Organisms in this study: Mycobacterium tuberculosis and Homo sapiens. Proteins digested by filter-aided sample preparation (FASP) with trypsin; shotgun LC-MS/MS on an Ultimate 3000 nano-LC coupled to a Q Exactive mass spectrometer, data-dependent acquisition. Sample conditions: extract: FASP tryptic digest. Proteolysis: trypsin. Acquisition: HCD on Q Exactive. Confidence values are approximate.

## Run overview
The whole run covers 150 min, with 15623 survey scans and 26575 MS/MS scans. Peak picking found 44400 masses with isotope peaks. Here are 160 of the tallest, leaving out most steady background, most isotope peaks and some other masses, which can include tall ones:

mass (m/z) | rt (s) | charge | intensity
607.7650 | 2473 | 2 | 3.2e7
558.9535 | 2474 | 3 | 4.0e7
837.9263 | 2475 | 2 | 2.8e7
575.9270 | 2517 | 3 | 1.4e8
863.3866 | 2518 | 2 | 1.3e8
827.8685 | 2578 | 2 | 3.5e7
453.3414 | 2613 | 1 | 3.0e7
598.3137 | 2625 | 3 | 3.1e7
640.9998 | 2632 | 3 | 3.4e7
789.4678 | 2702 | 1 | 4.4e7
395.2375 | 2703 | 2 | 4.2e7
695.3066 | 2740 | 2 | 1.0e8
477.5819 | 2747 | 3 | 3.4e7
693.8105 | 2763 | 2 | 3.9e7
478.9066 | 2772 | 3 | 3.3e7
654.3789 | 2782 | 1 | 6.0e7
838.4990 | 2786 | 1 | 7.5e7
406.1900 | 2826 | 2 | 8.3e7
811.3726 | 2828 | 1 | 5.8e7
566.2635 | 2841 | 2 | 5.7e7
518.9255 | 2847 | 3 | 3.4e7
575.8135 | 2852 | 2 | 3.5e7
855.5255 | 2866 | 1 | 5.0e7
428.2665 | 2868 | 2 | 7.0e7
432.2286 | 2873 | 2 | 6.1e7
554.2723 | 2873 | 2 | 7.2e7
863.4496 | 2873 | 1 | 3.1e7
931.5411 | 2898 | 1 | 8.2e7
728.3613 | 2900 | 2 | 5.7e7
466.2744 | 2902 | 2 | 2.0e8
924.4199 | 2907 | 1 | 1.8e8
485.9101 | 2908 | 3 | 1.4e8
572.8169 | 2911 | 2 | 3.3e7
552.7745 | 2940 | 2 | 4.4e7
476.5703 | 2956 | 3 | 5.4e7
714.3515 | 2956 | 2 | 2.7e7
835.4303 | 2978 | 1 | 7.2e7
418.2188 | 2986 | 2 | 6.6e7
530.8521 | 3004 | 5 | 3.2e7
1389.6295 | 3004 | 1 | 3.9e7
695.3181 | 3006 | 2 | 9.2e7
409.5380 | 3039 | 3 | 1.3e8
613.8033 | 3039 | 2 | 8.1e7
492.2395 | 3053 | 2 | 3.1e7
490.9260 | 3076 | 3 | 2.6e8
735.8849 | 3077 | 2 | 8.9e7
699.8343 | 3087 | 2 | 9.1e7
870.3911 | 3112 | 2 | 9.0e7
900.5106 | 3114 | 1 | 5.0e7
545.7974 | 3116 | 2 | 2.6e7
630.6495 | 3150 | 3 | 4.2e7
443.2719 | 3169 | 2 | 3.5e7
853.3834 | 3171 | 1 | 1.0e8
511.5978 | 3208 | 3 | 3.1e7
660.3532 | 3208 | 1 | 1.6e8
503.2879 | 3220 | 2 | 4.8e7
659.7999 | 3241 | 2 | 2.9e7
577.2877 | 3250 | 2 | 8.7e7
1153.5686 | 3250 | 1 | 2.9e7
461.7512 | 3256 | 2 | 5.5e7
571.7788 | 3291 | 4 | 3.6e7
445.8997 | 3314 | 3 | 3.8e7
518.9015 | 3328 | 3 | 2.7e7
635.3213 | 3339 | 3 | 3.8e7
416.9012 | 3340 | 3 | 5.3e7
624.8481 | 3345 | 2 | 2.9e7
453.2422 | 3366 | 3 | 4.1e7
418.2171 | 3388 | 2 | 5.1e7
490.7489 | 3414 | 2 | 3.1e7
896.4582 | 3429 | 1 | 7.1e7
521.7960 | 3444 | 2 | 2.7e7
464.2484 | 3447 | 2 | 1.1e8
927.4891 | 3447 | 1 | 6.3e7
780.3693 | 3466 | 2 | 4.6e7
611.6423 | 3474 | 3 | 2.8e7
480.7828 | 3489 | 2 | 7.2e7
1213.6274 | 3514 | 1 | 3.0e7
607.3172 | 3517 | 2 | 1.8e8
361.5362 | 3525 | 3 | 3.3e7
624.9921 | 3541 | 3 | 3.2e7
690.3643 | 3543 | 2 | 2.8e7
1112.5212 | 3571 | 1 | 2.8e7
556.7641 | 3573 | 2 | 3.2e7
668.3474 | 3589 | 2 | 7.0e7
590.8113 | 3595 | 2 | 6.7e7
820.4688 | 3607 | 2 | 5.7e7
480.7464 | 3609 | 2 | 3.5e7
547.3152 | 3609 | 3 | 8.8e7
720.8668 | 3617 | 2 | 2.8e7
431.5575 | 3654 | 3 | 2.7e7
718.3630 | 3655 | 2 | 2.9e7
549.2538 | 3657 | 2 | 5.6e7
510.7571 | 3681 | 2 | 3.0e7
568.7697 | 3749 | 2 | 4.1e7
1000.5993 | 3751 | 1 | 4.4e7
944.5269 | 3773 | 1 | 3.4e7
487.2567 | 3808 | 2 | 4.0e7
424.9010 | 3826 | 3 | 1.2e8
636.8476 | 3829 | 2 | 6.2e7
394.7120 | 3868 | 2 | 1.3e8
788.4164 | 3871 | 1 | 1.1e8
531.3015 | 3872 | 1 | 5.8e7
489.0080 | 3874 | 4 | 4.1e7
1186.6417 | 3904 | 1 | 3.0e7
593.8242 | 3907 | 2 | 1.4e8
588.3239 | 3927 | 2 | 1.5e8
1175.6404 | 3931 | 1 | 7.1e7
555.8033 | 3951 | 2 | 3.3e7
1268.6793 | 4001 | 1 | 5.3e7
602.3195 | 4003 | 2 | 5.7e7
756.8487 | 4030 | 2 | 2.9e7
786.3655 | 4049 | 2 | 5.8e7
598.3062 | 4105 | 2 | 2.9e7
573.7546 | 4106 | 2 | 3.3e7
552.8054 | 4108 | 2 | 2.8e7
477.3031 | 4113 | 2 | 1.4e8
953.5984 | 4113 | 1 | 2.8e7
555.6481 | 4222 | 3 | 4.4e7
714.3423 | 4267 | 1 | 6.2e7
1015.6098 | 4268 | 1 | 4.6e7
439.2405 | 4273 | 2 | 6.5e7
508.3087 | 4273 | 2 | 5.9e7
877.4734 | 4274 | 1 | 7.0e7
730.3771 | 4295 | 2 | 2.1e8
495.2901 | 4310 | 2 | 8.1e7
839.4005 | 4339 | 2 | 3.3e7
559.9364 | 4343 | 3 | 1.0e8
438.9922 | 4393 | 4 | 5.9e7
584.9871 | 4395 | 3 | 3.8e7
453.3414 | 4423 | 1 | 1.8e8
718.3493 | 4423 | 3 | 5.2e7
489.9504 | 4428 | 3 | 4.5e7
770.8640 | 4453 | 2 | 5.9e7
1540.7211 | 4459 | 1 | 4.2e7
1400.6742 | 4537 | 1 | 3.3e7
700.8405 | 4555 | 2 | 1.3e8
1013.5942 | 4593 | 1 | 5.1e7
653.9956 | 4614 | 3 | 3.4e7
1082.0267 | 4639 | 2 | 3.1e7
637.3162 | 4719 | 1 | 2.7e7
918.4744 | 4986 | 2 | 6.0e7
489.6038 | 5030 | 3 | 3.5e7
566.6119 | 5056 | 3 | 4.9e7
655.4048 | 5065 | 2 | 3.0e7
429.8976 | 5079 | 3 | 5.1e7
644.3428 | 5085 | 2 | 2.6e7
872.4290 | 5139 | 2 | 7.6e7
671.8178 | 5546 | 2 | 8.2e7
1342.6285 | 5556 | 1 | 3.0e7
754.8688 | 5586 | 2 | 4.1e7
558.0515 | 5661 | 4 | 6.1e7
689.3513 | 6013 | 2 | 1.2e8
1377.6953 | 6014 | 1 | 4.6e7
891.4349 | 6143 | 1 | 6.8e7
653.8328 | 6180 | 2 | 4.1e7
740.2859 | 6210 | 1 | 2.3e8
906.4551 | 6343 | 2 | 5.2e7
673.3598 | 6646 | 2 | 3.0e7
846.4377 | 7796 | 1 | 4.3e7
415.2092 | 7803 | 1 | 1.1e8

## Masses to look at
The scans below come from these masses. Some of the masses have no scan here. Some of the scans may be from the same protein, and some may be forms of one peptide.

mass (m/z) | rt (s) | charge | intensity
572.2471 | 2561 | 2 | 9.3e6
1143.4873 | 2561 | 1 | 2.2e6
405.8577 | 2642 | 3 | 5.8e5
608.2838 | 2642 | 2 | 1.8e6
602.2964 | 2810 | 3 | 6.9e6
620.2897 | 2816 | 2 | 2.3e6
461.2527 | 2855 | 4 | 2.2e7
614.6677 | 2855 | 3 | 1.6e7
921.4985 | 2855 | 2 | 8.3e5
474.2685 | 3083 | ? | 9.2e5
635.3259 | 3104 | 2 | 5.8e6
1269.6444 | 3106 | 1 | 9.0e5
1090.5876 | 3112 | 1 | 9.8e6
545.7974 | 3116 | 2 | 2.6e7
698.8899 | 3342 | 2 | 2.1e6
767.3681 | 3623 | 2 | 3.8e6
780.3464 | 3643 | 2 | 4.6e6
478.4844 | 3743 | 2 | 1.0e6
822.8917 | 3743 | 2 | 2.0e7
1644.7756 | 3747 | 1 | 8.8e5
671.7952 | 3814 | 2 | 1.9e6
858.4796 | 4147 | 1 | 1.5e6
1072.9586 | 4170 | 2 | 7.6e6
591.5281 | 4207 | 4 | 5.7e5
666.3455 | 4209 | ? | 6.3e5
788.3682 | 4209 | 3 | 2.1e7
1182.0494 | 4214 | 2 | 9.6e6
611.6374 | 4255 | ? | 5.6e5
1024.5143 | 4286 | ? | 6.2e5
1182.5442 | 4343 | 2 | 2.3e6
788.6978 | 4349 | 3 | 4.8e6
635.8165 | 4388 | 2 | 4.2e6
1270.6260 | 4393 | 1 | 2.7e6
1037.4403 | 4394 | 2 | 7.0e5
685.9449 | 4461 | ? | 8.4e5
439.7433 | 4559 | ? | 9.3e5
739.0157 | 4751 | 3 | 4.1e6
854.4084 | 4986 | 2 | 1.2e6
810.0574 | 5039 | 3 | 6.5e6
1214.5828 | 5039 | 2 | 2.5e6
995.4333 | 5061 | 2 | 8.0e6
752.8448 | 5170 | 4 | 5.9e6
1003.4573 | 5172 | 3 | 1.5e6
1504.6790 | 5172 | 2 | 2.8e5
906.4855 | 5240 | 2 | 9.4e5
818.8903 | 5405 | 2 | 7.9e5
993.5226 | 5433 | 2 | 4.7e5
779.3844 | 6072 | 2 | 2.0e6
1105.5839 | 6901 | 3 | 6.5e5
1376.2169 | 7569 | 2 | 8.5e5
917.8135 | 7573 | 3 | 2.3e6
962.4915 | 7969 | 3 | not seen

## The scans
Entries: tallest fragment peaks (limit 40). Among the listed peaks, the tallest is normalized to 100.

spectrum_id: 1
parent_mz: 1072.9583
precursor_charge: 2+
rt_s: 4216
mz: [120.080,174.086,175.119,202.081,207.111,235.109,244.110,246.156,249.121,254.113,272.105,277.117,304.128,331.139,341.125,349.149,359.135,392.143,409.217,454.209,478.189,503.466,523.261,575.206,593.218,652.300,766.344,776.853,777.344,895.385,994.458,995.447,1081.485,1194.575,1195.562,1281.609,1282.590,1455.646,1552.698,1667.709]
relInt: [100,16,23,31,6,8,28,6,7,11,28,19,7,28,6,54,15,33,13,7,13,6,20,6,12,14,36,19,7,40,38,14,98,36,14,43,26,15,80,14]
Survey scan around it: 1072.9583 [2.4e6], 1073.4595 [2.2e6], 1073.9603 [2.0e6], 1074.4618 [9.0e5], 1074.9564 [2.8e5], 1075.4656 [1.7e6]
Peak identities:
mz,ion
175.119,y1 +R
246.156,y2 +A
409.217,y3 +Y
523.261,y4 +N
652.300,y5 +E
766.344,y6 +N
895.385,y7 +E
994.458,y8 +V
1081.485,y9 +S
1194.575,y10 +L
1281.609,y11 +S
1455.646,y12 +C(pam)
1552.698,y13 +P
776.853,y13²⁺
202.081,b2 +NS
349.149,b3 +F
478.189,b4 +E
593.218,b5 +D
331.139,b3-H2O
575.206,b5-H2O
174.086,a2
244.110,int(PC(pam)-CO)
249.121,int(FE-CO)
272.105,int(PC(pam))
277.117,int(FE)
341.125,int(PC(pam)S-H2O)
359.135,int(PC(pam)S)
392.143,int(FED)
120.080,F immonium
Potential peptides:
- NSFEDPC(pam)SLSVENENYAR | good, 90%

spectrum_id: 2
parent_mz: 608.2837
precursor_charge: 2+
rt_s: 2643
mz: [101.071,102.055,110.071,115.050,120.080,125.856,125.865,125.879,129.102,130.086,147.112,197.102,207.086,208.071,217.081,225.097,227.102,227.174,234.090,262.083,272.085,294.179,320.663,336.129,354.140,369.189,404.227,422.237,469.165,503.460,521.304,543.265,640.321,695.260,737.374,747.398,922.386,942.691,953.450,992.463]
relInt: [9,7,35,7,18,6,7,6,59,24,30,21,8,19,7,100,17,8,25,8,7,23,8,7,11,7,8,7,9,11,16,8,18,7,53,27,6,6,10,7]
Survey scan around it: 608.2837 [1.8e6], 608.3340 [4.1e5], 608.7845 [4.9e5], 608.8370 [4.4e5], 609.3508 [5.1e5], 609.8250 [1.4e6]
Peak identities:
mz,ion
147.112,y1 +K
294.179,y2 +F
422.237,y3 +Q
521.304,y4 +V
747.398,y6 +PE
225.097,b2 +SH
354.140,b3 +E
469.165,b4 +D
695.260,b6 +PE
922.386,b8 +VQ
129.102,y1-H2O
130.086,y1-NH3
404.227,y3-H2O
207.086,b2-H2O
336.129,b3-H2O
197.102,a2
227.102,int(PE)
101.071,Q immonium
102.055,E immonium
110.071,H immonium
120.080,F immonium
Potential peptides:
- SHEDPEVQFK | firm, 99%

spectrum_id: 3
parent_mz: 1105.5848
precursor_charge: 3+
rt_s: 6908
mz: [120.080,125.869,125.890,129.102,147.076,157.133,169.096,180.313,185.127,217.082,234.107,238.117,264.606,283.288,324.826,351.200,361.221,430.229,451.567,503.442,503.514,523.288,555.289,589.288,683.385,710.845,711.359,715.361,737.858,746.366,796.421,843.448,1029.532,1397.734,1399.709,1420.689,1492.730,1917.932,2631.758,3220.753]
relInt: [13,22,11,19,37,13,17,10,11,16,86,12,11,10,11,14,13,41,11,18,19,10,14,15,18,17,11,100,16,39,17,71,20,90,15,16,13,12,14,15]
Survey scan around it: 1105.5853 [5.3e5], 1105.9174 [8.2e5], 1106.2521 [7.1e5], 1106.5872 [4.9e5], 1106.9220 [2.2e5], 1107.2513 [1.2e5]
Peak identities: none made
Potential peptides: no reliable match

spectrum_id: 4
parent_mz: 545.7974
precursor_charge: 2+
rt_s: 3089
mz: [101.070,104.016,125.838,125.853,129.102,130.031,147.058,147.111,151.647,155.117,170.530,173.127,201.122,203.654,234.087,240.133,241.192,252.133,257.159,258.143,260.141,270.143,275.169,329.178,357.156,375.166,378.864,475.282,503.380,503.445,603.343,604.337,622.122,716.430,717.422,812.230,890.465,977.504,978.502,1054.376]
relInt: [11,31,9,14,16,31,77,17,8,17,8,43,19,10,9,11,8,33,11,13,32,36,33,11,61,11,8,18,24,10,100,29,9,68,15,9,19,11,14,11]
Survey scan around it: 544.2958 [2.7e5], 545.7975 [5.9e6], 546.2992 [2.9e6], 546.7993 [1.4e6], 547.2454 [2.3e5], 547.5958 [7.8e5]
Peak identities:
mz,ion
147.111,y1 +K
275.169,y2 +Q
475.282,y4 +SL
603.343,y6 +GA
716.430,y7 +L
890.465,y8 +C(pam)
977.504,y9 +S
201.122,b2 +LS
375.166,b3 +C(pam)
129.102,y1-H2O
257.159,y2-H2O
258.143,y2-NH3
357.156,b3-H2O
173.127,a2
329.178,int(SLQ)
101.070,Q immonium
978.502,y9 iso1
Potential peptides:
- LSC(pam)LGASLQK | good, 90%

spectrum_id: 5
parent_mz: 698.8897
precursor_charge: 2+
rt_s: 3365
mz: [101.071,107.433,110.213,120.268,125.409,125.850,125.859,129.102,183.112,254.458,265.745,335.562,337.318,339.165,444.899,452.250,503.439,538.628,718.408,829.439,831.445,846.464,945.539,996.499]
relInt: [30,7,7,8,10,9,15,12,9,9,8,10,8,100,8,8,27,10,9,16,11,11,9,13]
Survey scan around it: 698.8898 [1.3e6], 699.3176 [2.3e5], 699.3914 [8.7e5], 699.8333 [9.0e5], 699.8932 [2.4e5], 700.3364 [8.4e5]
Peak identities:
mz,ion
846.464,y8
945.539,y9 +V
452.250,b5
829.439,y8-NH3
Potential peptides:
- PTVPGVATSTLPTR | tentative, 60%
- other | tentative, 40%

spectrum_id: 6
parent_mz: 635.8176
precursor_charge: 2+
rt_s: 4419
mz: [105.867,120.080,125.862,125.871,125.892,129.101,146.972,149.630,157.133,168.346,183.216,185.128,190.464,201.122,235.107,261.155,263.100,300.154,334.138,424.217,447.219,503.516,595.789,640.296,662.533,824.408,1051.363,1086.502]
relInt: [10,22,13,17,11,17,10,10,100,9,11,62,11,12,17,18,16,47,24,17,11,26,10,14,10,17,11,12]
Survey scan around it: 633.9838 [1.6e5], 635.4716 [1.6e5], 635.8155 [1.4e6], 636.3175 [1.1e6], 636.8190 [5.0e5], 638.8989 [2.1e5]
Peak identities:
mz,ion
261.155,y2 +NK
424.217,y3 +Y
640.296,y5 +SE
824.408,y7 +AI
1086.502,y9 +DF
185.128,b2 +AL
300.154,b3 +D
447.219,b4 +F
129.101,y1-H2O
157.133,a2
201.122,int(IS)
235.107,int(DF-CO)
263.100,int(DF)
334.138,int(DFA)
120.080,F immonium
Potential peptides:
- ALDFAISEYNK | firm, 99%

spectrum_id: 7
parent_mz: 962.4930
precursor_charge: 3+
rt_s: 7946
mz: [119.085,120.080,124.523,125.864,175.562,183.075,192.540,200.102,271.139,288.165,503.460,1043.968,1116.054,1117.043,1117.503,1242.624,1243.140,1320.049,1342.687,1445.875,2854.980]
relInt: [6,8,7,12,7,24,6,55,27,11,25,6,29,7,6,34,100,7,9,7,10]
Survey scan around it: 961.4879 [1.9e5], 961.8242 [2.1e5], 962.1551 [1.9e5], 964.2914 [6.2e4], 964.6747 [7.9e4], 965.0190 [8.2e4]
Peak identities:
mz,ion
200.102,b2 +AQ
271.139,b3 +A
183.075,b2-NH3
120.080,F immonium
Potential peptides:
- AQAQPGVPLRELGQVVECSLDFGLVCR selected as M+1 | tentative, 60%
- other | tentative, 40%

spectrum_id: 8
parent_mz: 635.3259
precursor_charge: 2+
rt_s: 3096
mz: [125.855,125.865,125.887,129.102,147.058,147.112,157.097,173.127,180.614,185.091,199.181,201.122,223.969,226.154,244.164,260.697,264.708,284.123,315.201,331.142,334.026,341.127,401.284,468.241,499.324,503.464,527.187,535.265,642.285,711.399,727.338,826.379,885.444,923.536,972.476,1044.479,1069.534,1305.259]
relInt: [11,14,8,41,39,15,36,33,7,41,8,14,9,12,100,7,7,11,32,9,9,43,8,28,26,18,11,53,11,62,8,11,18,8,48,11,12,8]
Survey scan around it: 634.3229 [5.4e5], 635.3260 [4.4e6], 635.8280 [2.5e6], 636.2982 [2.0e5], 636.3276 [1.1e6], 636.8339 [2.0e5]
Peak identities:
mz,ion
147.112,y1 +K
244.164,y2 +P
315.201,y3 +A
499.324,y5 +AL
711.399,y7 +PD
885.444,y8 +C(pam)
972.476,y9 +S
1069.534,y10 +P
535.265,y10²⁺
201.122,b2 +LS
129.102,y1-H2O
226.154,y2-H2O
173.127,a2
157.097,int(SP-CO)
185.091,int(SP)
284.123,int(PDA)
468.241,int(PDALA)
Potential peptides:
- LSPSC(pam)PDALAPK | good, 90%

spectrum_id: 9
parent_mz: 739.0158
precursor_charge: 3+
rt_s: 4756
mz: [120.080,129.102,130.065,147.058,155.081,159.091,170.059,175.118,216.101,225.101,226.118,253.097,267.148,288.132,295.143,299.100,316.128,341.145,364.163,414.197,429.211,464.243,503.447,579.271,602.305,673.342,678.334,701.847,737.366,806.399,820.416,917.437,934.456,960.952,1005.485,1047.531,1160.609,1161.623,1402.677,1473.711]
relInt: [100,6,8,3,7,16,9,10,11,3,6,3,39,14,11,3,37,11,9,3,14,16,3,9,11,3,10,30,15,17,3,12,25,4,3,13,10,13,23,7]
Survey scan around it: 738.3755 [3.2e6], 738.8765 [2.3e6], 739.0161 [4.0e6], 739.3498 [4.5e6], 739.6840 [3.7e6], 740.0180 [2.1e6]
Peak identities:
mz,ion
175.118,y1 +R
602.305,y5
934.456,y8 +GQF
1402.677,y13
701.847,y13²⁺
917.437,y17²⁺
960.952,y18²⁺ +S
295.143,b2 +FF
364.163,b3-H2O
267.148,a2
155.081,int(PG)
226.118,int(PGA)
341.145,int(PGAD)
120.080,F immonium
Potential peptides:
- FFSASC(pam)VPGADKGQFPNLCR | speculative, 30%
- other | fair, 70%

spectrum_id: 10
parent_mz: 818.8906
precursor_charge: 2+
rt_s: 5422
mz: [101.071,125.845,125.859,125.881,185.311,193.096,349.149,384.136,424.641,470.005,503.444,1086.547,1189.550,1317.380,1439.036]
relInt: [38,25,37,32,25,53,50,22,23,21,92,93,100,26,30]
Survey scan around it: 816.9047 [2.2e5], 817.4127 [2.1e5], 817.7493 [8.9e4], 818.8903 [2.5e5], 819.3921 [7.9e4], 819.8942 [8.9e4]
Peak identities:
mz,ion
1086.547,y10
1189.550,y11 +C
349.149,b3 +GYQ
193.096,a2
101.071,Q immonium
Potential peptides:
- GYQVCPVLADIECRA | tentative, 50%
- other | tentative, 50%

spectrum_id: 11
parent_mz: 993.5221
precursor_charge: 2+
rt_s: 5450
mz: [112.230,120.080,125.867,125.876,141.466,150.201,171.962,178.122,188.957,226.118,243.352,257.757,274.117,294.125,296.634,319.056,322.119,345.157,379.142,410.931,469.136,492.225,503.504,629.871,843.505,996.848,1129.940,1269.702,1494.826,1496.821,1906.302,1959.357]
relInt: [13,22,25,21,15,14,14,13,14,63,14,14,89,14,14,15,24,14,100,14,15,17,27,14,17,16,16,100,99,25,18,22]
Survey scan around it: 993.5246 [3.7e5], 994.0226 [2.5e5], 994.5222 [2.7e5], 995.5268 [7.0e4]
Peak identities:
mz,ion
843.505,y8
1269.702,y12
1494.826,y14 +PQ
322.119,b2 +FC(pam)
379.142,b3 +G
492.225,b4 +L
294.125,a2
226.118,int(PQ)
345.157,int(C(pam)GL)
120.080,F immonium
Potential peptides:
- FC(pam)GLPQPETVGQLGTVLR | tentative, 40%
- other | tentative, 60%

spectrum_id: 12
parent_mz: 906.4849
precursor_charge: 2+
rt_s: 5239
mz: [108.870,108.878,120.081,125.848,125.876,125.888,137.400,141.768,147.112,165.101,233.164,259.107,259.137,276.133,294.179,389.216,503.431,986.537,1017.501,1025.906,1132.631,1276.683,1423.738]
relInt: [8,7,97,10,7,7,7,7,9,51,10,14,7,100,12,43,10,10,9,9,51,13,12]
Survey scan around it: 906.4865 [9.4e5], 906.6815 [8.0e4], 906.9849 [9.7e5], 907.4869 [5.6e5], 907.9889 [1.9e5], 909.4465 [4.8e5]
Peak identities:
mz,ion
147.112,y1 +K
294.179,y2 +F
1132.631,y10
1276.683,y12 +GS
276.133,b2 +FQ
389.216,b3 +L
259.107,b2-NH3
120.081,F immonium
Potential peptides:
- FQLFGSPSGQKDLLFK | good, 90%

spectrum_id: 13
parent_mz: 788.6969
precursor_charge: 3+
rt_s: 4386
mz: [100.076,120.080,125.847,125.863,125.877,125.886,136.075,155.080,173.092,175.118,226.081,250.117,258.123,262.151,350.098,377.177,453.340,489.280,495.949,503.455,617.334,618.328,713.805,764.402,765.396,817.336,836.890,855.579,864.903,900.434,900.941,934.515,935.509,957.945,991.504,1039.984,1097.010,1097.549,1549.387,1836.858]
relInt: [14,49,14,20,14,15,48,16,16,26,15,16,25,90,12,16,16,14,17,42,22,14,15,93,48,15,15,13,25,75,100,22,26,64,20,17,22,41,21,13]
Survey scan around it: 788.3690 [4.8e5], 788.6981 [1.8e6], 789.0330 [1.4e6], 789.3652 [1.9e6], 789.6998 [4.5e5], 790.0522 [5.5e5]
Peak identities:
mz,ion
175.118,y1 +R
262.151,y2 +S
489.280,y4 +IN
617.334,y5 +Q
764.402,y6 +F
934.515,y8 +GI
864.903,y15²⁺
900.434,y16²⁺ +A
957.945,y17²⁺ +N(deam)
173.092,b2 +AT
155.080,b2-H2O
120.080,F immonium
136.075,Y immonium
900.941,y16²⁺ iso1
Potential peptides:
- ATNYN(deam)AGDRSTDYGIFQINSR | good, 85%
- other | speculative, 15%

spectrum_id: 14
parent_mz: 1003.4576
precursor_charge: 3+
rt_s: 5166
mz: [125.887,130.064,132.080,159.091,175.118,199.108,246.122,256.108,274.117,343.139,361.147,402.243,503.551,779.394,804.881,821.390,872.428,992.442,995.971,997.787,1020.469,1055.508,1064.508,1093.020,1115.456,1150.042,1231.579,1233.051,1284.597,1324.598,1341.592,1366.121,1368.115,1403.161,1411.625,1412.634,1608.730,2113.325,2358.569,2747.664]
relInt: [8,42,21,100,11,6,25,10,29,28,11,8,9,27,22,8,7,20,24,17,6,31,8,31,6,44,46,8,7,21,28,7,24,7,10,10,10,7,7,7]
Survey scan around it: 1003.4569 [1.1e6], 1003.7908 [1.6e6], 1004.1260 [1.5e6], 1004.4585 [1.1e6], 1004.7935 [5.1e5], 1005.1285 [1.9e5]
Peak identities:
mz,ion
175.118,y1 +R
402.243,y3 +NL
779.394,y6 +TFE
1055.508,y8 +FE
1284.597,y11 +GGD
1341.592,y12 +G
1608.730,y15 +PGL
804.881,y15²⁺
995.971,y18²⁺ +RPE
1064.508,y19²⁺ +H
1093.020,y20²⁺ +G
1150.042,y21²⁺ +N
1231.579,y22²⁺ +Y
1324.598,y23²⁺ +W
1368.115,y24²⁺ +S
1411.625,y25²⁺ +S
274.117,b2 +WS
361.147,b3 +S
256.108,b2-H2O
343.139,b3-H2O
246.122,a2
997.787,parent-NH3³⁺
159.091,W immonium
Potential peptides:
- WSSWYNGHRPEPGLGGGDFETFENLR | firm, 99%

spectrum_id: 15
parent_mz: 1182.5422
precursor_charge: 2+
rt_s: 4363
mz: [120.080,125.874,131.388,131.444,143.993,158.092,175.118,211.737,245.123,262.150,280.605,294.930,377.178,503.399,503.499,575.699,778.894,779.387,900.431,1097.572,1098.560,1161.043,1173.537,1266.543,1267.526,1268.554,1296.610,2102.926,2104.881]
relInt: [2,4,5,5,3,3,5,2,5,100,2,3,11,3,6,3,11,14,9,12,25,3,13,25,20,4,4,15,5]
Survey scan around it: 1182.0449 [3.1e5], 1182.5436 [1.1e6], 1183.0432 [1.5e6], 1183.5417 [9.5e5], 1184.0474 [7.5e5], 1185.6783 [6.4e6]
Peak identities:
mz,ion
175.118,y1 +R
262.150,y2 +S
377.178,y3 +N(deam)
1098.560,y9
779.387,y13²⁺
1266.543,b12
2102.926,b19
158.092,y1-NH3
245.123,y2-NH3
1296.610,y11-H2O
1173.537,parent-H2O²⁺
120.080,F immonium
Potential peptides:
- ATNYNAGDRSTDYGIFQIN(deam)SR | good, 90%

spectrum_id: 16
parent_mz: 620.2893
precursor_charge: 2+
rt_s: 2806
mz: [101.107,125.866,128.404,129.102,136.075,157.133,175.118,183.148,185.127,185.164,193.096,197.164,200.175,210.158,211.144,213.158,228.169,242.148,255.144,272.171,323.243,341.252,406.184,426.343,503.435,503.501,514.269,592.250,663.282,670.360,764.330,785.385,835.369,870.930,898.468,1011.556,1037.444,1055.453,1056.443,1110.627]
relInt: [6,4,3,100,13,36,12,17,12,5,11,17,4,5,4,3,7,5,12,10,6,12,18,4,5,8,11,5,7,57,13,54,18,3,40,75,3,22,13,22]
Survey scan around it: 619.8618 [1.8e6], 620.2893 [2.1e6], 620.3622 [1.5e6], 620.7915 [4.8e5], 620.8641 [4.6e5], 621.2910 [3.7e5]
Peak identities:
mz,ion
175.118,y1 +R
406.184,y3 +C(pam)G
592.250,y5 +AD
663.282,y6 +A
764.330,y7 +T
835.369,y8 +A
1055.453,y10 +GY
185.127,b2 +AI
242.148,b3 +G
1037.444,y10-H2O
157.133,a2
136.075,Y immonium
Potential peptides:
- AIGYATAADC(pam)GR | fair, 75%
- other | speculative, 25%

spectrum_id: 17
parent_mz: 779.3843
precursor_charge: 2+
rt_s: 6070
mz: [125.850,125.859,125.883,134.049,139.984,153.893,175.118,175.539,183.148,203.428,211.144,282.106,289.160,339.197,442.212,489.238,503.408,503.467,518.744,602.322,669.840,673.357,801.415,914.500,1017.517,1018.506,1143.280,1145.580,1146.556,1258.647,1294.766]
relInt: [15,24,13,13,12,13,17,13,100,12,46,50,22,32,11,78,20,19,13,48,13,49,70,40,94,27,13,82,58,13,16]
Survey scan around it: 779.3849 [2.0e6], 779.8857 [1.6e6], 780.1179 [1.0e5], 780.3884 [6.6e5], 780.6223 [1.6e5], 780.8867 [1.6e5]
Peak identities:
mz,ion
175.118,y1 +R
289.160,y2 +N
489.238,y4 +AE
602.322,y5 +I
673.357,y6 +A
801.415,y7 +Q
914.500,y8 +I
1017.517,y9 +C
1258.647,y11 +IQ
669.840,y12-NH3²⁺
282.106,b3-H2O
183.148,int(PI-CO)
211.144,int(PI)
442.212,int(PIQC)
Potential peptides:
- DSPIQCIQAIAENR | firm, 99%

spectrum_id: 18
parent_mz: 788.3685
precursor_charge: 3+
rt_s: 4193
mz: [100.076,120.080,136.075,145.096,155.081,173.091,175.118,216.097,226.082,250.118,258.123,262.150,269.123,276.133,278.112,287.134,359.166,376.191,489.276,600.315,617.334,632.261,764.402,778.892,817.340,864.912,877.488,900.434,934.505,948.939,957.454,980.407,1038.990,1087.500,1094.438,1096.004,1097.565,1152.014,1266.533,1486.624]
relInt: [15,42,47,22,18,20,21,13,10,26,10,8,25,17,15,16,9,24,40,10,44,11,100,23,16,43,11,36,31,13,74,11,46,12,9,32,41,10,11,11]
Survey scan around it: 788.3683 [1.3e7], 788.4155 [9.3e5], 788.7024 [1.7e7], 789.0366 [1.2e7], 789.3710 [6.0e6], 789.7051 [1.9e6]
Against scan 13, the neutral mass is about 0.99 Da lighter. The peaks in common include scan 13's y1, y2, y4, y5, y6, y8, y15²⁺ and y16²⁺. Shifted by that mass, divided by the ion's charge: scan 13's y17²⁺ to 957.454.
Peak identities:
mz,ion
175.118,y1 +R
262.150,y2 +S
376.191,y3 +N
489.276,y4 +I
617.334,y5 +Q
764.402,y6 +F
877.488,y7 +I
934.505,y8 +G
1097.565,y9 +Y
778.892,y13²⁺
864.912,y15²⁺ +GD
900.434,y16²⁺ +A
957.454,y17²⁺ +N
1038.990,y18²⁺ +Y
1096.004,y19²⁺ +N
173.091,b2 +AT
287.134,b3 +N
1266.533,b12
1486.624,b14 +YG
359.166,y3-NH3
948.939,y17-NH3²⁺
1087.500,y19-NH3²⁺
155.081,b2-H2O
269.123,b3-H2O
145.096,a2
216.097,int(TN)
250.118,int(NY-CO)
276.133,int(FQ)
278.112,int(NY)
120.080,F immonium
136.075,Y immonium
Potential peptides:
- ATNYNAGDRSTDYGIFQINSR | firm, 99%

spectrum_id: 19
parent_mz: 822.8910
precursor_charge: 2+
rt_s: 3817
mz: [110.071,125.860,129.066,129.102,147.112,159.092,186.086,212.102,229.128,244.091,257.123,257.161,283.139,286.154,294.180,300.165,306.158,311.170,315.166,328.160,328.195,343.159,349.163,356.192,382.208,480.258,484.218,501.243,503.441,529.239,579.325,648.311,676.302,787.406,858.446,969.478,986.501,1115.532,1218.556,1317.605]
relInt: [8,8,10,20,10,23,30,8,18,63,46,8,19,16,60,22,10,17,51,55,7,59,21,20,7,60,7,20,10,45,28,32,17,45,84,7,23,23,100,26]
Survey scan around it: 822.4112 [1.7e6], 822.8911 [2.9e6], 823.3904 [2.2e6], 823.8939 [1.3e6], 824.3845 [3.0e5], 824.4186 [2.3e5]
Peak identities:
mz,ion
349.163,y3 +CRA
648.311,y6 +GLE
858.446,y8 +PL
986.501,y9 +Q
1218.556,y11 +CE
257.123,b4
328.160,b5 +A
229.128,y2-NH3
969.478,y9-NH3
300.165,a5
186.086,int(AGG)
Potential peptides:
- AAGGAVCEQPLGLECRA | firm, 99%

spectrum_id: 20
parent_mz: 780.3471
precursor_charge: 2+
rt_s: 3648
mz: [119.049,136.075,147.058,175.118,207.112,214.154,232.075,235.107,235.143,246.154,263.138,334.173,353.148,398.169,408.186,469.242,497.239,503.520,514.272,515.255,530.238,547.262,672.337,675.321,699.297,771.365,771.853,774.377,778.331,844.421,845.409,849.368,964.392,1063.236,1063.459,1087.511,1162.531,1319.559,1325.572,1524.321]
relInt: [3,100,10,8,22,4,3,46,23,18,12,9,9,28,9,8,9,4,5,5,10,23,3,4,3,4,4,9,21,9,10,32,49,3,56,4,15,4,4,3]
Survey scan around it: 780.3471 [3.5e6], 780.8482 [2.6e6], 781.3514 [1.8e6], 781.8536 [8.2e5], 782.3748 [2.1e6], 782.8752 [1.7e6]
Peak identities:
mz,ion
175.118,y1 +R
547.262,y4 +PTC(pam)
675.321,y5 +Q
778.331,y6 +C
849.368,y7 +A
964.392,y8 +D
1063.459,y9 +V
1162.531,y10 +V
235.107,b2 +YA
398.169,b3 +Y
497.239,b4 +V
530.238,y4-NH3
207.112,a2
469.242,a4
232.075,int(CQ)
235.143,int(YV-CO)
263.138,int(YV)
334.173,int(AYV)
136.075,Y immonium
Potential peptides:
- YAYVVDACQPTC(pam)R | fair, 70%
- other | speculative, 30%

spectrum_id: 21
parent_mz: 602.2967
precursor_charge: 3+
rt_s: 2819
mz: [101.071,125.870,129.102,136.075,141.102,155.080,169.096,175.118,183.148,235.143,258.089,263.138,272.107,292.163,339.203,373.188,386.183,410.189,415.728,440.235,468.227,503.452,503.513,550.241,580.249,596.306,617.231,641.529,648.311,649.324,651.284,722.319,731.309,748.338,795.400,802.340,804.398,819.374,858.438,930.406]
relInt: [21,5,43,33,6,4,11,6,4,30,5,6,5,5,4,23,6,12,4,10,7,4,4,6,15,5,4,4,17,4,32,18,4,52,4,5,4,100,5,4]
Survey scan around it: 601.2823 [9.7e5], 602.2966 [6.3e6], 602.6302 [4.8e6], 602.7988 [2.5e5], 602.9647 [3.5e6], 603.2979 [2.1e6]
Peak identities:
mz,ion
175.118,y1 +R
550.241,y4 +C(pam)NS
651.284,y5 +T
722.319,y6 +A
819.374,y7 +P
410.189,y7²⁺
263.138,b2 +VY
648.311,b6
373.188,b7²⁺ +P
858.438,b8 +I
802.340,y7-NH3
930.406,y8-NH3
235.143,a2
141.102,int(PA-CO)
155.080,int(GP)
169.096,int(PA)
258.089,int(PCG)
292.163,int(YK)
339.203,int(PIQ)
386.183,int(KPCG)
468.227,int(PCGPI)
101.071,Q immonium
136.075,Y immonium
Potential peptides:
- VYKPCGPIQPATC(pam)NSR | fair, 70%
- other | speculative, 30%

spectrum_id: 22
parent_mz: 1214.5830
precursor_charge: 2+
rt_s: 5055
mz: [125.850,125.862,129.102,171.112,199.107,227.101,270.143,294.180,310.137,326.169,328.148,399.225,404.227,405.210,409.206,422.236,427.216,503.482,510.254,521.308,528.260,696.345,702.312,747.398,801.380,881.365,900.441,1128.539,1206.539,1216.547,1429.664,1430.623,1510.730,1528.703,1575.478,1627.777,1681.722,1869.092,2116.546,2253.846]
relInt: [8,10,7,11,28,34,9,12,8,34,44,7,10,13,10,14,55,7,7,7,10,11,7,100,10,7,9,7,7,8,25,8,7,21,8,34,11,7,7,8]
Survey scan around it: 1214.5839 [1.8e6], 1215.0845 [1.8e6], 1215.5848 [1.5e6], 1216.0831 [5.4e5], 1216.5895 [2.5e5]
Relative to scan 2, this peptide measures about 1212.60 Da heavier. Recurring here: that scan's y2, y3, y4 and y6.
Peak identities:
mz,ion
294.180,y2 +FK
422.236,y3 +Q
521.308,y4 +V
747.398,y6 +PE
1128.539,y9 +HED
1429.664,y12 +DVS
1528.703,y13 +V
1627.777,y14 +V
199.107,b2 +TP
328.148,b3 +E
427.216,b4 +V
528.260,b5 +T
702.312,b6 +C(pam)
801.380,b7 +V
900.441,b8 +V
129.102,y1-H2O
404.227,y3-H2O
405.210,y3-NH3
1510.730,y13-H2O
310.137,b3-H2O
409.206,b4-H2O
510.254,b5-H2O
171.112,a2
227.101,int(PE)
326.169,int(PEV)
Potential peptides:
- TPEVTC(pam)VVVDVSHEDPEVQFK | good, 90%

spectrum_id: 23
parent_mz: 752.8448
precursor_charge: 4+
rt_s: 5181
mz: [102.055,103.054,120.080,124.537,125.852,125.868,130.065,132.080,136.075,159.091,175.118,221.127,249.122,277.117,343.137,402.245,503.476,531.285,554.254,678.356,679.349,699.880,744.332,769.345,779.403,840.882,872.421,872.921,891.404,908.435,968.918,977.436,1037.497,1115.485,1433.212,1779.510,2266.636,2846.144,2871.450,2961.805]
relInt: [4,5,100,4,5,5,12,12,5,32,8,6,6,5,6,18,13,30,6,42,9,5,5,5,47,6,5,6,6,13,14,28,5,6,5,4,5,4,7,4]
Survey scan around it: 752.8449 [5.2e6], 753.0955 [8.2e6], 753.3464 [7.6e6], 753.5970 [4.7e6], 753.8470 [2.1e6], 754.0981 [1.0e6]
The same neutral mass as scan 14, at another charge and at about the same time. The peaks in common include scan 14's y1, y3 and y6.
Peak identities:
mz,ion
175.118,y1 +R
402.245,y3 +NL
531.285,y4 +E
678.356,y5 +F
779.403,y6 +T
908.435,y7 +E
891.404,b16²⁺
977.436,b18²⁺ +GD
1115.485,b20²⁺ +FE
1037.497,y8-H2O
343.137,b3-H2O
769.345,b13-NH3²⁺
968.918,b18-NH3²⁺
221.127,int(TF-CO)
249.122,int(TF)
277.117,int(FE)
102.055,E immonium
120.080,F immonium
136.075,Y immonium
159.091,W immonium
Potential peptides:
- WSSWYNGHRPEPGLGGGDFETFENLR | good, 90%

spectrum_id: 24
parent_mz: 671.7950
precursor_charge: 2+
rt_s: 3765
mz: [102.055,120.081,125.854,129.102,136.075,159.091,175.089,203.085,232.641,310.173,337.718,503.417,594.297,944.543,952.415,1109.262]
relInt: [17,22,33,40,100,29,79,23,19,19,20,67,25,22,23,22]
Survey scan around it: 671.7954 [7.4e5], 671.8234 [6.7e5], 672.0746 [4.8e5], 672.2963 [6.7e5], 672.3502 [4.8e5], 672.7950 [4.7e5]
Peak identities:
mz,ion
310.173,y2 +YK
594.297,y4 +FH
952.415,y7 +WGD
203.085,b2 +VC
129.102,y1-H2O
175.089,a2
120.081,F immonium
136.075,Y immonium
159.091,W immonium
Potential peptides:
- VCSTWGDFHYK | good, 90%

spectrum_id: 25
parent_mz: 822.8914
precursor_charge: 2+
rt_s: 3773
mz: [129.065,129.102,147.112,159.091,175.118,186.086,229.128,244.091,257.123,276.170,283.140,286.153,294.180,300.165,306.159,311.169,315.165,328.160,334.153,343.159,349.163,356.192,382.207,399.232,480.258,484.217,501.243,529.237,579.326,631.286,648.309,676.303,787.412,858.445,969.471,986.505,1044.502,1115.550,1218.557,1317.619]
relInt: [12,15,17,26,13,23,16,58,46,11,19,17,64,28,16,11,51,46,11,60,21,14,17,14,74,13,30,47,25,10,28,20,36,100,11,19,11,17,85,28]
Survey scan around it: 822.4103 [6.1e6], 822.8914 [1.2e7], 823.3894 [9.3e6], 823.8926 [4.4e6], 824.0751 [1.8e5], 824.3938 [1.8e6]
Peak identities:
mz,ion
175.118,y1 +R
349.163,y2 +C(pam)
648.309,y5 +GLE
858.445,y7 +PL
986.505,y8 +Q
1115.550,y9 +E
1218.557,y10 +C
1317.619,y11 +V
257.123,b4
328.160,b5 +A
631.286,y5-NH3
969.471,y8-NH3
229.128,a4
300.165,a5
186.086,int(AGG)
Potential peptides:
- AAGGAVCEQPLGLEC(pam)R | good, 90%

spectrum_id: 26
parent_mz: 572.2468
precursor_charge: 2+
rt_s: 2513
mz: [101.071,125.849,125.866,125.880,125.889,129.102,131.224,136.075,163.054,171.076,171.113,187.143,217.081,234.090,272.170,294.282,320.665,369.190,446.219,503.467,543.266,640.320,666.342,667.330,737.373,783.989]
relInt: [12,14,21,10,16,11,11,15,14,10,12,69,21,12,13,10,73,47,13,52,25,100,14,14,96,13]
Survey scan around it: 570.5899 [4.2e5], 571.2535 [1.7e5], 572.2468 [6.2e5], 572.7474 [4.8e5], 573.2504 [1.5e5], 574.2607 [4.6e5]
Peak identities:
mz,ion
272.170,y2 +PR
446.219,y3 +C(pam)
543.266,y4 +P
640.320,y5 +P
320.665,y5²⁺
737.373,y6 +P
369.190,y6²⁺
163.054,a2
217.081,int(DT)
Potential peptides:
- SCDTPPPC(pam)PR | good, 90%

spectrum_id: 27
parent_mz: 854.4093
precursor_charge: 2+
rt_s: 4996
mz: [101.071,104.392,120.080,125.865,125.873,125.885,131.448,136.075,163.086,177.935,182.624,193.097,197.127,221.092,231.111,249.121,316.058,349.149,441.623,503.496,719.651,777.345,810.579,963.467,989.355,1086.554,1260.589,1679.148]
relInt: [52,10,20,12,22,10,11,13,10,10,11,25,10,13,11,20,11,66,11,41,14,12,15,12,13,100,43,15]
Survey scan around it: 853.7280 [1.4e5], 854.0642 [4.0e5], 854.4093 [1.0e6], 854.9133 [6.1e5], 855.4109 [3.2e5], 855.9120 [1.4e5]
Peak identities:
mz,ion
777.345,y7
1260.589,y12
221.092,b2 +GY
349.149,b3 +Q
193.097,a2
101.071,Q immonium
136.075,Y immonium
Potential peptides:
- GYQVCPVLADIECRAA | tentative, 60%
- other | tentative, 40%

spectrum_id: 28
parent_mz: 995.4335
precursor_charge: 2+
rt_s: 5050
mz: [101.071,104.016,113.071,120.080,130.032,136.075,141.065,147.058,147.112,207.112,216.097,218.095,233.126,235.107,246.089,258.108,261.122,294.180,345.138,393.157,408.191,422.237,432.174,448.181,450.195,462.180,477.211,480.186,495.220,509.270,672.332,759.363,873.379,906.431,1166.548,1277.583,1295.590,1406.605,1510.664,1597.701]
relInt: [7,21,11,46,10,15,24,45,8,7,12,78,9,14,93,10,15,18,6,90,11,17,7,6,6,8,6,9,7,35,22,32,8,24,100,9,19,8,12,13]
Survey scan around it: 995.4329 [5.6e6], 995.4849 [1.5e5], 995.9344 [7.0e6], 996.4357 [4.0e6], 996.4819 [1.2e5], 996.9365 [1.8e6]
Peak identities:
mz,ion
147.112,y1 +K
294.180,y2 +F
422.237,y4 +GA
509.270,y5 +S
672.332,y6 +Y
759.363,y7 +S
906.431,y8 +F
1166.548,y10 +PY
1295.590,y11 +E
1510.664,y13 +SQ
1597.701,y14 +S
246.089,b2 +C(pam)A
393.157,b3 +F
480.186,b4 +S
1277.583,y11-H2O
462.180,b4-H2O
147.058,a1
218.095,a2
207.112,int(FS-CO)
216.097,int(SQ)
233.126,int(PY-CO)
235.107,int(FS)
258.108,int(QE)
261.122,int(PY)
345.138,int(SQE)
408.191,int(PYF)
450.195,int(FSSQ)
495.220,int(PYFS)
101.071,Q immonium
120.080,F immonium
136.075,Y immonium
Potential peptides:
- C(pam)AFSSQEPYFSYSGAFK | fair, 70%
- other | speculative, 30%

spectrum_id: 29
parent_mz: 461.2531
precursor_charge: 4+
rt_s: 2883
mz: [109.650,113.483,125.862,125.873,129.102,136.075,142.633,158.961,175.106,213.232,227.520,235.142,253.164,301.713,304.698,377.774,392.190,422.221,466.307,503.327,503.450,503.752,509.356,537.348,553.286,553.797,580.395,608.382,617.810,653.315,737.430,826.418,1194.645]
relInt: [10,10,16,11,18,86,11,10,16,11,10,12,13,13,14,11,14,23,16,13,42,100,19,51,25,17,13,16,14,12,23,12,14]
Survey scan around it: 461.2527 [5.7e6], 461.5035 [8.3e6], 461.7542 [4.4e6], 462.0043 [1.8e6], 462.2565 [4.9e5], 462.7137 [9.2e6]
Peak identities:
mz,ion
422.221,y7²⁺
503.752,y8²⁺ +Y
553.286,y9²⁺ +V
617.810,y10²⁺ +E
653.315,y11²⁺ +A
466.307,b4
537.348,b5 +A
608.382,b6 +A
304.698,b6²⁺
737.430,b7 +E
826.418,y7-NH3
253.164,b2-NH3
136.075,Y immonium
Potential peptides:
- LRPVAAEVYGTERQPR | good, 90%

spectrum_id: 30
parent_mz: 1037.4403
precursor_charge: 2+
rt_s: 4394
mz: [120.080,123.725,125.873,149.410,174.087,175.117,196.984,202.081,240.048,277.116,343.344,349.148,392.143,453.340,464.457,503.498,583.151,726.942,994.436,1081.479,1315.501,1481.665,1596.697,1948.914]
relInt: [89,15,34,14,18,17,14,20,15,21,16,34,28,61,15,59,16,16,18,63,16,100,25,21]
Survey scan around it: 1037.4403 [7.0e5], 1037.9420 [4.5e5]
Relative to scan 1, this peptide measures about 71.04 Da lighter. Recurring here: that scan's b2, b3, y1, y8 and y9. Shifted by that mass: that scan's y13 to 1481.665.
Peak identities:
mz,ion
175.117,y1 +R
994.436,y8
1081.479,y9 +S
1481.665,y13
1596.697,y14 +D
202.081,b2 +NS
349.148,b3 +F
174.087,a2
277.116,int(FE)
392.143,int(FED)
120.080,F immonium
Potential peptides:
- NSFEDPCSLSVENENYAR | good, 90%

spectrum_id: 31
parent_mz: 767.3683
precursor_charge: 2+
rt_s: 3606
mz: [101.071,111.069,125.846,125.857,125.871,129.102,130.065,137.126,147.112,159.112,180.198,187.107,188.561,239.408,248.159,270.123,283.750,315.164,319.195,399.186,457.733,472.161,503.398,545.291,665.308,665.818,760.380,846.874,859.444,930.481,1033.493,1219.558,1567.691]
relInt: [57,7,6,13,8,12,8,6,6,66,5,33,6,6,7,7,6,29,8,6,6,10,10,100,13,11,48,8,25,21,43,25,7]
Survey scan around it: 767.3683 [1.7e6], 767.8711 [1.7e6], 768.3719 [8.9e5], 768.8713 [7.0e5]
Peak identities:
mz,ion
147.112,y1 +K
248.159,y2 +T
319.195,y3 +A
545.291,y5 +PE
760.380,y7 +SQ
859.444,y8 +V
930.481,y9 +A
1033.493,y10 +C
1219.558,y11 +W
187.107,b2 +SV
315.164,b3 +Q
129.102,y1-H2O
665.308,y12-H2O²⁺
159.112,a2
399.186,int(PEAT)
101.071,Q immonium
Potential peptides:
- SVQWCAVSQPEATK | firm, 99%

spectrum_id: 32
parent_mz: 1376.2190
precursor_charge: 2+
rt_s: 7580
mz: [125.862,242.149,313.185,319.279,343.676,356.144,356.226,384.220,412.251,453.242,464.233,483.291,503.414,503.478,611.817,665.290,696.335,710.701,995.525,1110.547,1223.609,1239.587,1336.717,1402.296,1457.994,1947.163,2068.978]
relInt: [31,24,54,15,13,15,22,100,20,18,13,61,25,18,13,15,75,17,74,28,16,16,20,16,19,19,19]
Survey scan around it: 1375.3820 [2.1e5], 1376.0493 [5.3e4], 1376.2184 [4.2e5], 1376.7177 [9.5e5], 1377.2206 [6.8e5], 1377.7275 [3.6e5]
Peak identities:
mz,ion
696.335,y6
995.525,y9 +SVL
1110.547,y10 +D
1223.609,y11 +L
1336.717,y12 +L
242.149,b3 +AAV
313.185,b4 +A
384.220,b5 +A
483.291,b6 +V
356.226,a5
356.144,int(PEE)
Potential peptides:
- AAVAAVLSPEEFMVLLDSVLPESAHR | good, 90%

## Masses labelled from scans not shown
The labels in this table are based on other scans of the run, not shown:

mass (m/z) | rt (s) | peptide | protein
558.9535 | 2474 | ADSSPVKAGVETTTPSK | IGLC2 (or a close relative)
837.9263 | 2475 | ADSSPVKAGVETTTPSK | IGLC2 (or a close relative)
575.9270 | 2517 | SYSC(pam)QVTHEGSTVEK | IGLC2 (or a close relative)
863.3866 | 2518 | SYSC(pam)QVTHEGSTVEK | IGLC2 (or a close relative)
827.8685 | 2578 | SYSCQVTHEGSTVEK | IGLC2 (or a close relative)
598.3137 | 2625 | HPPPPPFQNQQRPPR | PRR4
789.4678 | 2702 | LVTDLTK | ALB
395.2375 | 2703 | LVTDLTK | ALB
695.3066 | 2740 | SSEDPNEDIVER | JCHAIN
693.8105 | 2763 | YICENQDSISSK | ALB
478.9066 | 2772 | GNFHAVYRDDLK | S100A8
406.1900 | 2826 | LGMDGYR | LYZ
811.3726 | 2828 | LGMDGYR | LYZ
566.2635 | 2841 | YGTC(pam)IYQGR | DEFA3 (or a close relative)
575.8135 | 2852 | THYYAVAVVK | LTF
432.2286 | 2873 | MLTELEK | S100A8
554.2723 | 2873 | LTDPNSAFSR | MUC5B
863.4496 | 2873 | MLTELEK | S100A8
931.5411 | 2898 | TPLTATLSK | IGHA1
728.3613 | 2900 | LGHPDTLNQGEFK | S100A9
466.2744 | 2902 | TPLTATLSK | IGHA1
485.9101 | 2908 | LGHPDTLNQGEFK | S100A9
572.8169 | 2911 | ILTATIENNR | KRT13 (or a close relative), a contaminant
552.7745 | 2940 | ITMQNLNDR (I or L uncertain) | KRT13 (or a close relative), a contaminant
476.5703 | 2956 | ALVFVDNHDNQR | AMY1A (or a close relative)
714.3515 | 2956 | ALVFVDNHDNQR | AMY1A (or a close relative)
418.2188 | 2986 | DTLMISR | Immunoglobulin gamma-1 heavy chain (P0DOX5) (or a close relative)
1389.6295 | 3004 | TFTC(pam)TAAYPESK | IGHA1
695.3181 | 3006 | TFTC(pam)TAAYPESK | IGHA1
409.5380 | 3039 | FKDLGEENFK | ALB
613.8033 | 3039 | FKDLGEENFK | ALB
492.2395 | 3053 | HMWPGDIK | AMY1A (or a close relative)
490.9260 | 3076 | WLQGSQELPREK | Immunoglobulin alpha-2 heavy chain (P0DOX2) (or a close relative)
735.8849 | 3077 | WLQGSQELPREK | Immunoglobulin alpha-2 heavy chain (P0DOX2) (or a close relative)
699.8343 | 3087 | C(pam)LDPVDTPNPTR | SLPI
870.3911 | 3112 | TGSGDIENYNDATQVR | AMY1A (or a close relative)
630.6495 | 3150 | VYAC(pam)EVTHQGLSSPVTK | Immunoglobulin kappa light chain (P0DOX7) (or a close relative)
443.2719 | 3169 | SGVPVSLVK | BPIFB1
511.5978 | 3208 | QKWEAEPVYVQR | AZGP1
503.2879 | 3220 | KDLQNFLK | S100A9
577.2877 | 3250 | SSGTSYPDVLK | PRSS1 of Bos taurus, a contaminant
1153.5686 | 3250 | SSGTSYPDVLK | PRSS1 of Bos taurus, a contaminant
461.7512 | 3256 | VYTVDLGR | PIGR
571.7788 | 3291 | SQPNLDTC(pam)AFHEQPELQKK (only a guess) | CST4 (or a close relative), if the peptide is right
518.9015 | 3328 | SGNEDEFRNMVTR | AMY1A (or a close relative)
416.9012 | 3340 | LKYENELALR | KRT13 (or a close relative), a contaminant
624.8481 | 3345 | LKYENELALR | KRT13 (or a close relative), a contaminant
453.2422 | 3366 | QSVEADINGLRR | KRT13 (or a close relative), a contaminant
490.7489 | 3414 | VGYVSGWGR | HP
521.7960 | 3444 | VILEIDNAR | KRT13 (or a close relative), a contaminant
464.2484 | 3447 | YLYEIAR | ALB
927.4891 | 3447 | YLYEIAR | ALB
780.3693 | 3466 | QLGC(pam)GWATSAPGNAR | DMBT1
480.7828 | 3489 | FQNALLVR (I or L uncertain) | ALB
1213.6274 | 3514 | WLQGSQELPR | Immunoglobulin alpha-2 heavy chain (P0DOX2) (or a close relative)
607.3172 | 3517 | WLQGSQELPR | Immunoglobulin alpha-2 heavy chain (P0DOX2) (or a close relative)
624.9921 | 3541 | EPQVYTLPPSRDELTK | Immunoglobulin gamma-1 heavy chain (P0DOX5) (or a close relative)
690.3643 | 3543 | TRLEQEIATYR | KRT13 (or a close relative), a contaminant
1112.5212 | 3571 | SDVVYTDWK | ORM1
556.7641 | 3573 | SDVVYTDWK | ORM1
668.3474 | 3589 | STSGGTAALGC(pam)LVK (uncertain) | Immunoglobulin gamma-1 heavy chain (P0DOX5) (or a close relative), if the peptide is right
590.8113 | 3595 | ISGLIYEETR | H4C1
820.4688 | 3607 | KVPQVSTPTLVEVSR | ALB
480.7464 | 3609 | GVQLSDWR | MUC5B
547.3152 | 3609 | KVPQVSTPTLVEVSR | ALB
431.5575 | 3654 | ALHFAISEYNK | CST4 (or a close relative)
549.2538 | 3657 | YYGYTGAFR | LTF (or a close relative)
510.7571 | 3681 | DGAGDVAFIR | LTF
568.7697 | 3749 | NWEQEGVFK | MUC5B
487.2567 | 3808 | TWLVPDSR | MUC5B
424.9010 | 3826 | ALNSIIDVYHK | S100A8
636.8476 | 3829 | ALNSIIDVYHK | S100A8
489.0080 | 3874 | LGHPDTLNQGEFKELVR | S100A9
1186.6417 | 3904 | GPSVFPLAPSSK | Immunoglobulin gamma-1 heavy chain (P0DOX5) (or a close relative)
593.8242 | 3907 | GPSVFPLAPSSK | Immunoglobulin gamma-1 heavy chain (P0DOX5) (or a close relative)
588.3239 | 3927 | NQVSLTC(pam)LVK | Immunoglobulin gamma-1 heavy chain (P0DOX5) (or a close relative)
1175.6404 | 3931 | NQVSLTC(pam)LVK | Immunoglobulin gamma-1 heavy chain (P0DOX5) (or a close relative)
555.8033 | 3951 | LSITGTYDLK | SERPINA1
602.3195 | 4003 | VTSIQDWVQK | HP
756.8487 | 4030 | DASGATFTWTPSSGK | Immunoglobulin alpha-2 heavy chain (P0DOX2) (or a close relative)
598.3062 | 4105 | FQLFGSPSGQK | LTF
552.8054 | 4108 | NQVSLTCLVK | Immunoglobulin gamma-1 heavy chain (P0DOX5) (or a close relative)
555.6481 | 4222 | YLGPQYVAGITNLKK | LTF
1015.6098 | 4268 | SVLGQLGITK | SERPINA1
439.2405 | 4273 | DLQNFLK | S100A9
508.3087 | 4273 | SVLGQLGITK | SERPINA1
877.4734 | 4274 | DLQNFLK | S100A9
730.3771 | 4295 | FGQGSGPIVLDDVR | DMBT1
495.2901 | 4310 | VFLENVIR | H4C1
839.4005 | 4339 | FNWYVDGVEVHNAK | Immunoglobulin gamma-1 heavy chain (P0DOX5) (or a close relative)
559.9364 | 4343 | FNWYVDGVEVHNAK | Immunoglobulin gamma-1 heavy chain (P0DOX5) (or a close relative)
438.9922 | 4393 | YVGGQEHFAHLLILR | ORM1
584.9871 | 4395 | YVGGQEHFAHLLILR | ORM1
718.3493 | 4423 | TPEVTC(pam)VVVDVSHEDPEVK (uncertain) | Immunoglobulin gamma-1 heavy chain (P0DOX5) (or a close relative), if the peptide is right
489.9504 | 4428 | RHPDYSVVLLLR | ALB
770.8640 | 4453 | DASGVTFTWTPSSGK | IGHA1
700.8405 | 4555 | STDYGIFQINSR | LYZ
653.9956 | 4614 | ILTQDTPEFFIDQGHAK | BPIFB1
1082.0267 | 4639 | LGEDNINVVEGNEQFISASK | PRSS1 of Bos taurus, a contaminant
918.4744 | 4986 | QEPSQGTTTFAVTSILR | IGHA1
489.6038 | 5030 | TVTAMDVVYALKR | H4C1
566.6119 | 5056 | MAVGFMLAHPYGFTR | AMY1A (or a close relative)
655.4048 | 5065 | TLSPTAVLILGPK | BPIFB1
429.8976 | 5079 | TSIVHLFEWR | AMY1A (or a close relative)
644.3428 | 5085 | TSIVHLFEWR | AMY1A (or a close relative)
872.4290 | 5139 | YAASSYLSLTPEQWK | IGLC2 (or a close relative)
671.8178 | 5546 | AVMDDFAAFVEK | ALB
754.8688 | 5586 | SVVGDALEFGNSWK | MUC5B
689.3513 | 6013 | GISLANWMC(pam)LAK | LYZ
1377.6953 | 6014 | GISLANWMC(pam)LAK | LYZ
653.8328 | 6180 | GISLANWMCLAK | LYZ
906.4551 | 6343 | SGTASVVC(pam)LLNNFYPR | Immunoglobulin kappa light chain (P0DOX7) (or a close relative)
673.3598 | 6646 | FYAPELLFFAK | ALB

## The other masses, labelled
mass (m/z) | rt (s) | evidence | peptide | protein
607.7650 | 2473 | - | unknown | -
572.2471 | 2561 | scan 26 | SCDTPPPC(pam)PR | IGHG3
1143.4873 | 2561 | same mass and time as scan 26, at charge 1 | SCDTPPPC(pam)PR | IGHG3
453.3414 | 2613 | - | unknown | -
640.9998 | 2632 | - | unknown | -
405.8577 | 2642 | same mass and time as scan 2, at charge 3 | SHEDPEVQFK | IGHG3
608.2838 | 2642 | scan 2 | SHEDPEVQFK | IGHG3
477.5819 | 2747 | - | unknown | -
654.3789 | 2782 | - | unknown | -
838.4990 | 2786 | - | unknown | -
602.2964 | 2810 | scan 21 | VYKPCGPIQPATC(pam)NSR (uncertain) | MUC5B, if the peptide is right
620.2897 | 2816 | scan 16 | AIGYATAADC(pam)GR (uncertain) | FCGBP, if the peptide is right
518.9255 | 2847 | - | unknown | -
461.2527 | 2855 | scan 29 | LRPVAAEVYGTERQPR | LTF
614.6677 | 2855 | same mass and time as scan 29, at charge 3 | LRPVAAEVYGTERQPR | LTF
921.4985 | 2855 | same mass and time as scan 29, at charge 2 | LRPVAAEVYGTERQPR | LTF
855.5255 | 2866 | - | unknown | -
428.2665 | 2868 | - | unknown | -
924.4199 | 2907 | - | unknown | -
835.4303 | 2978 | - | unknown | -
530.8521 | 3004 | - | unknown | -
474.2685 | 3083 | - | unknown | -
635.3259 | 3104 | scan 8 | LSPSC(pam)PDALAPK | MUC5B (or a close relative)
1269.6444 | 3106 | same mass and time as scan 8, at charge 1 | LSPSC(pam)PDALAPK | MUC5B (or a close relative)
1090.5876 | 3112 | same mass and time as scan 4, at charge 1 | LSC(pam)LGASLQK | MUC5B
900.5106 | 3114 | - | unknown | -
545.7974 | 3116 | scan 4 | LSC(pam)LGASLQK | MUC5B
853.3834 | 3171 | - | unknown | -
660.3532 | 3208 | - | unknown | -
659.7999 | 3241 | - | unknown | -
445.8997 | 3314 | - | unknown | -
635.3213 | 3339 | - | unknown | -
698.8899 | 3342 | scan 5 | PTVPGVATSTLPTR (uncertain) | MUC5B, if the peptide is right
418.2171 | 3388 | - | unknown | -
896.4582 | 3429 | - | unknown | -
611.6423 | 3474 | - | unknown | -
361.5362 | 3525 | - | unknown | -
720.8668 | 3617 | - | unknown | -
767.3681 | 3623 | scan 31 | SVQWCAVSQPEATK | LTF
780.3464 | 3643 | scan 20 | YAYVVDACQPTC(pam)R (uncertain) | MUC5B, if the peptide is right
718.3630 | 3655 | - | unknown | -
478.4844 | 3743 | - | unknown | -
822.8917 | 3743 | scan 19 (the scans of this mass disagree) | AAGGAVCEQPLGLECRA | MUC5B
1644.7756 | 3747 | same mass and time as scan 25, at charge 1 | AAGGAVCEQPLGLEC(pam)R | MUC5B
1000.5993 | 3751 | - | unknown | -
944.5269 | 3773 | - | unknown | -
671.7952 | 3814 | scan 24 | VCSTWGDFHYK | MUC5B
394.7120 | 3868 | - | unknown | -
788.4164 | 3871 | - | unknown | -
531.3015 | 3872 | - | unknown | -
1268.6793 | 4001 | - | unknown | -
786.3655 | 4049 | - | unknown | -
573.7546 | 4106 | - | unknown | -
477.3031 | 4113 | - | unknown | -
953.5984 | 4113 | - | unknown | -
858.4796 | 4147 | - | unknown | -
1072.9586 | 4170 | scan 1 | NSFEDPC(pam)SLSVENENYAR | MUC5B
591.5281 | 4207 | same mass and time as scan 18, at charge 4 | ATNYNAGDRSTDYGIFQINSR | LYZ
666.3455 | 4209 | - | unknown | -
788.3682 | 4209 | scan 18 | ATNYNAGDRSTDYGIFQINSR | LYZ
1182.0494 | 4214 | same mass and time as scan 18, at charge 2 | ATNYNAGDRSTDYGIFQINSR | LYZ
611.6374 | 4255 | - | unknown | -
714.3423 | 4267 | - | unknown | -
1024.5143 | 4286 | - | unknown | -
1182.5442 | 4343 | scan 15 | ATNYNAGDRSTDYGIFQIN(deam)SR | LYZ
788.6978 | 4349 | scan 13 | ATNYN(deam)AGDRSTDYGIFQINSR | LYZ
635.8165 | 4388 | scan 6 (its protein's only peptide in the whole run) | ALDFAISEYNK | CST5 (rests on one peptide)
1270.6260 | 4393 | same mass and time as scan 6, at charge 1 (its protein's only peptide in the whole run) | ALDFAISEYNK | CST5 (rests on one peptide)
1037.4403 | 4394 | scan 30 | NSFEDPCSLSVENENYAR | MUC5B
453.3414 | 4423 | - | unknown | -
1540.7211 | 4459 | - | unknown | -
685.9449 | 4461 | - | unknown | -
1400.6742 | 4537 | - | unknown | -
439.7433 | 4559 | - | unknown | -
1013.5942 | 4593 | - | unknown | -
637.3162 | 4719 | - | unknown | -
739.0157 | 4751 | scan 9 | FFSASC(pam)VPGADKGQFPNLCR (only a guess) | LTF, if the peptide is right
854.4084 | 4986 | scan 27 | GYQVCPVLADIECRAA (uncertain) | MUC5B, if the peptide is right
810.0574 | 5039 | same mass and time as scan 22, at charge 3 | TPEVTC(pam)VVVDVSHEDPEVQFK | IGHG3
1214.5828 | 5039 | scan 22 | TPEVTC(pam)VVVDVSHEDPEVQFK | IGHG3
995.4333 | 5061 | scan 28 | C(pam)AFSSQEPYFSYSGAFK (uncertain) | LTF, if the peptide is right
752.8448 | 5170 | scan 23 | WSSWYNGHRPEPGLGGGDFETFENLR | MUC5B
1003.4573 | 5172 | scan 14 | WSSWYNGHRPEPGLGGGDFETFENLR | MUC5B
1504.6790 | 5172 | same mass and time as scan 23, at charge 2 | WSSWYNGHRPEPGLGGGDFETFENLR | MUC5B
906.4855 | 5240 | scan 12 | FQLFGSPSGQKDLLFK | LTF
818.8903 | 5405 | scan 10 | GYQVCPVLADIECRA (only a guess) | MUC5B, if the peptide is right
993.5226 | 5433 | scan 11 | FC(pam)GLPQPETVGQLGTVLR (only a guess) | MPO, if the peptide is right
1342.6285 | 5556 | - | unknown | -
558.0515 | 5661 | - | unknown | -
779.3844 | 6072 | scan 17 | DSPIQCIQAIAENR | LTF
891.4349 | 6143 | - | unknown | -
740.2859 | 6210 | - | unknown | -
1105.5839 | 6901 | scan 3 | unknown | -
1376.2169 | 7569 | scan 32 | AAVAAVLSPEEFMVLLDSVLPESAHR | BPIFB1
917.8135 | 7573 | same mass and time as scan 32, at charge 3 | AAVAAVLSPEEFMVLLDSVLPESAHR | BPIFB1
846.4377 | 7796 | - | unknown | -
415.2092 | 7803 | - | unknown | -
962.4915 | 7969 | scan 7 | AQAQPGVPLRELGQVVECSLDFGLVCR selected as M+1 (uncertain) | MUC5B, if the peptide is right

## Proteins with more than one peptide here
- Scans 1, 4, 8, 14, 19, 23, 24, 25 and 30: 7 peptides of Mucin-5B (MUC5B, Q9HC84). These scans cover residues 76-86, 602-619, 781-790, 1057-1068, 1340-1365 and 2346-2362 of its 5762 residues. 1 of the peptides could also come from a close relative. Scans 5, 7, 10, 20, 21 and 27 may belong here too.
- Scans 2, 22 and 26: 3 peptides of Immunoglobulin heavy constant gamma 3 (IGHG3, P01860). These scans cover residues 119-128 and 186-206 of its 446 residues.
- Scans 12, 17, 29 and 31: 4 peptides of Lactotransferrin (LTF, P02788). These scans cover residues 24-37, 59-72, 93-108 and 305-320 of its 710 residues. Scans 9 and 28 may belong here too.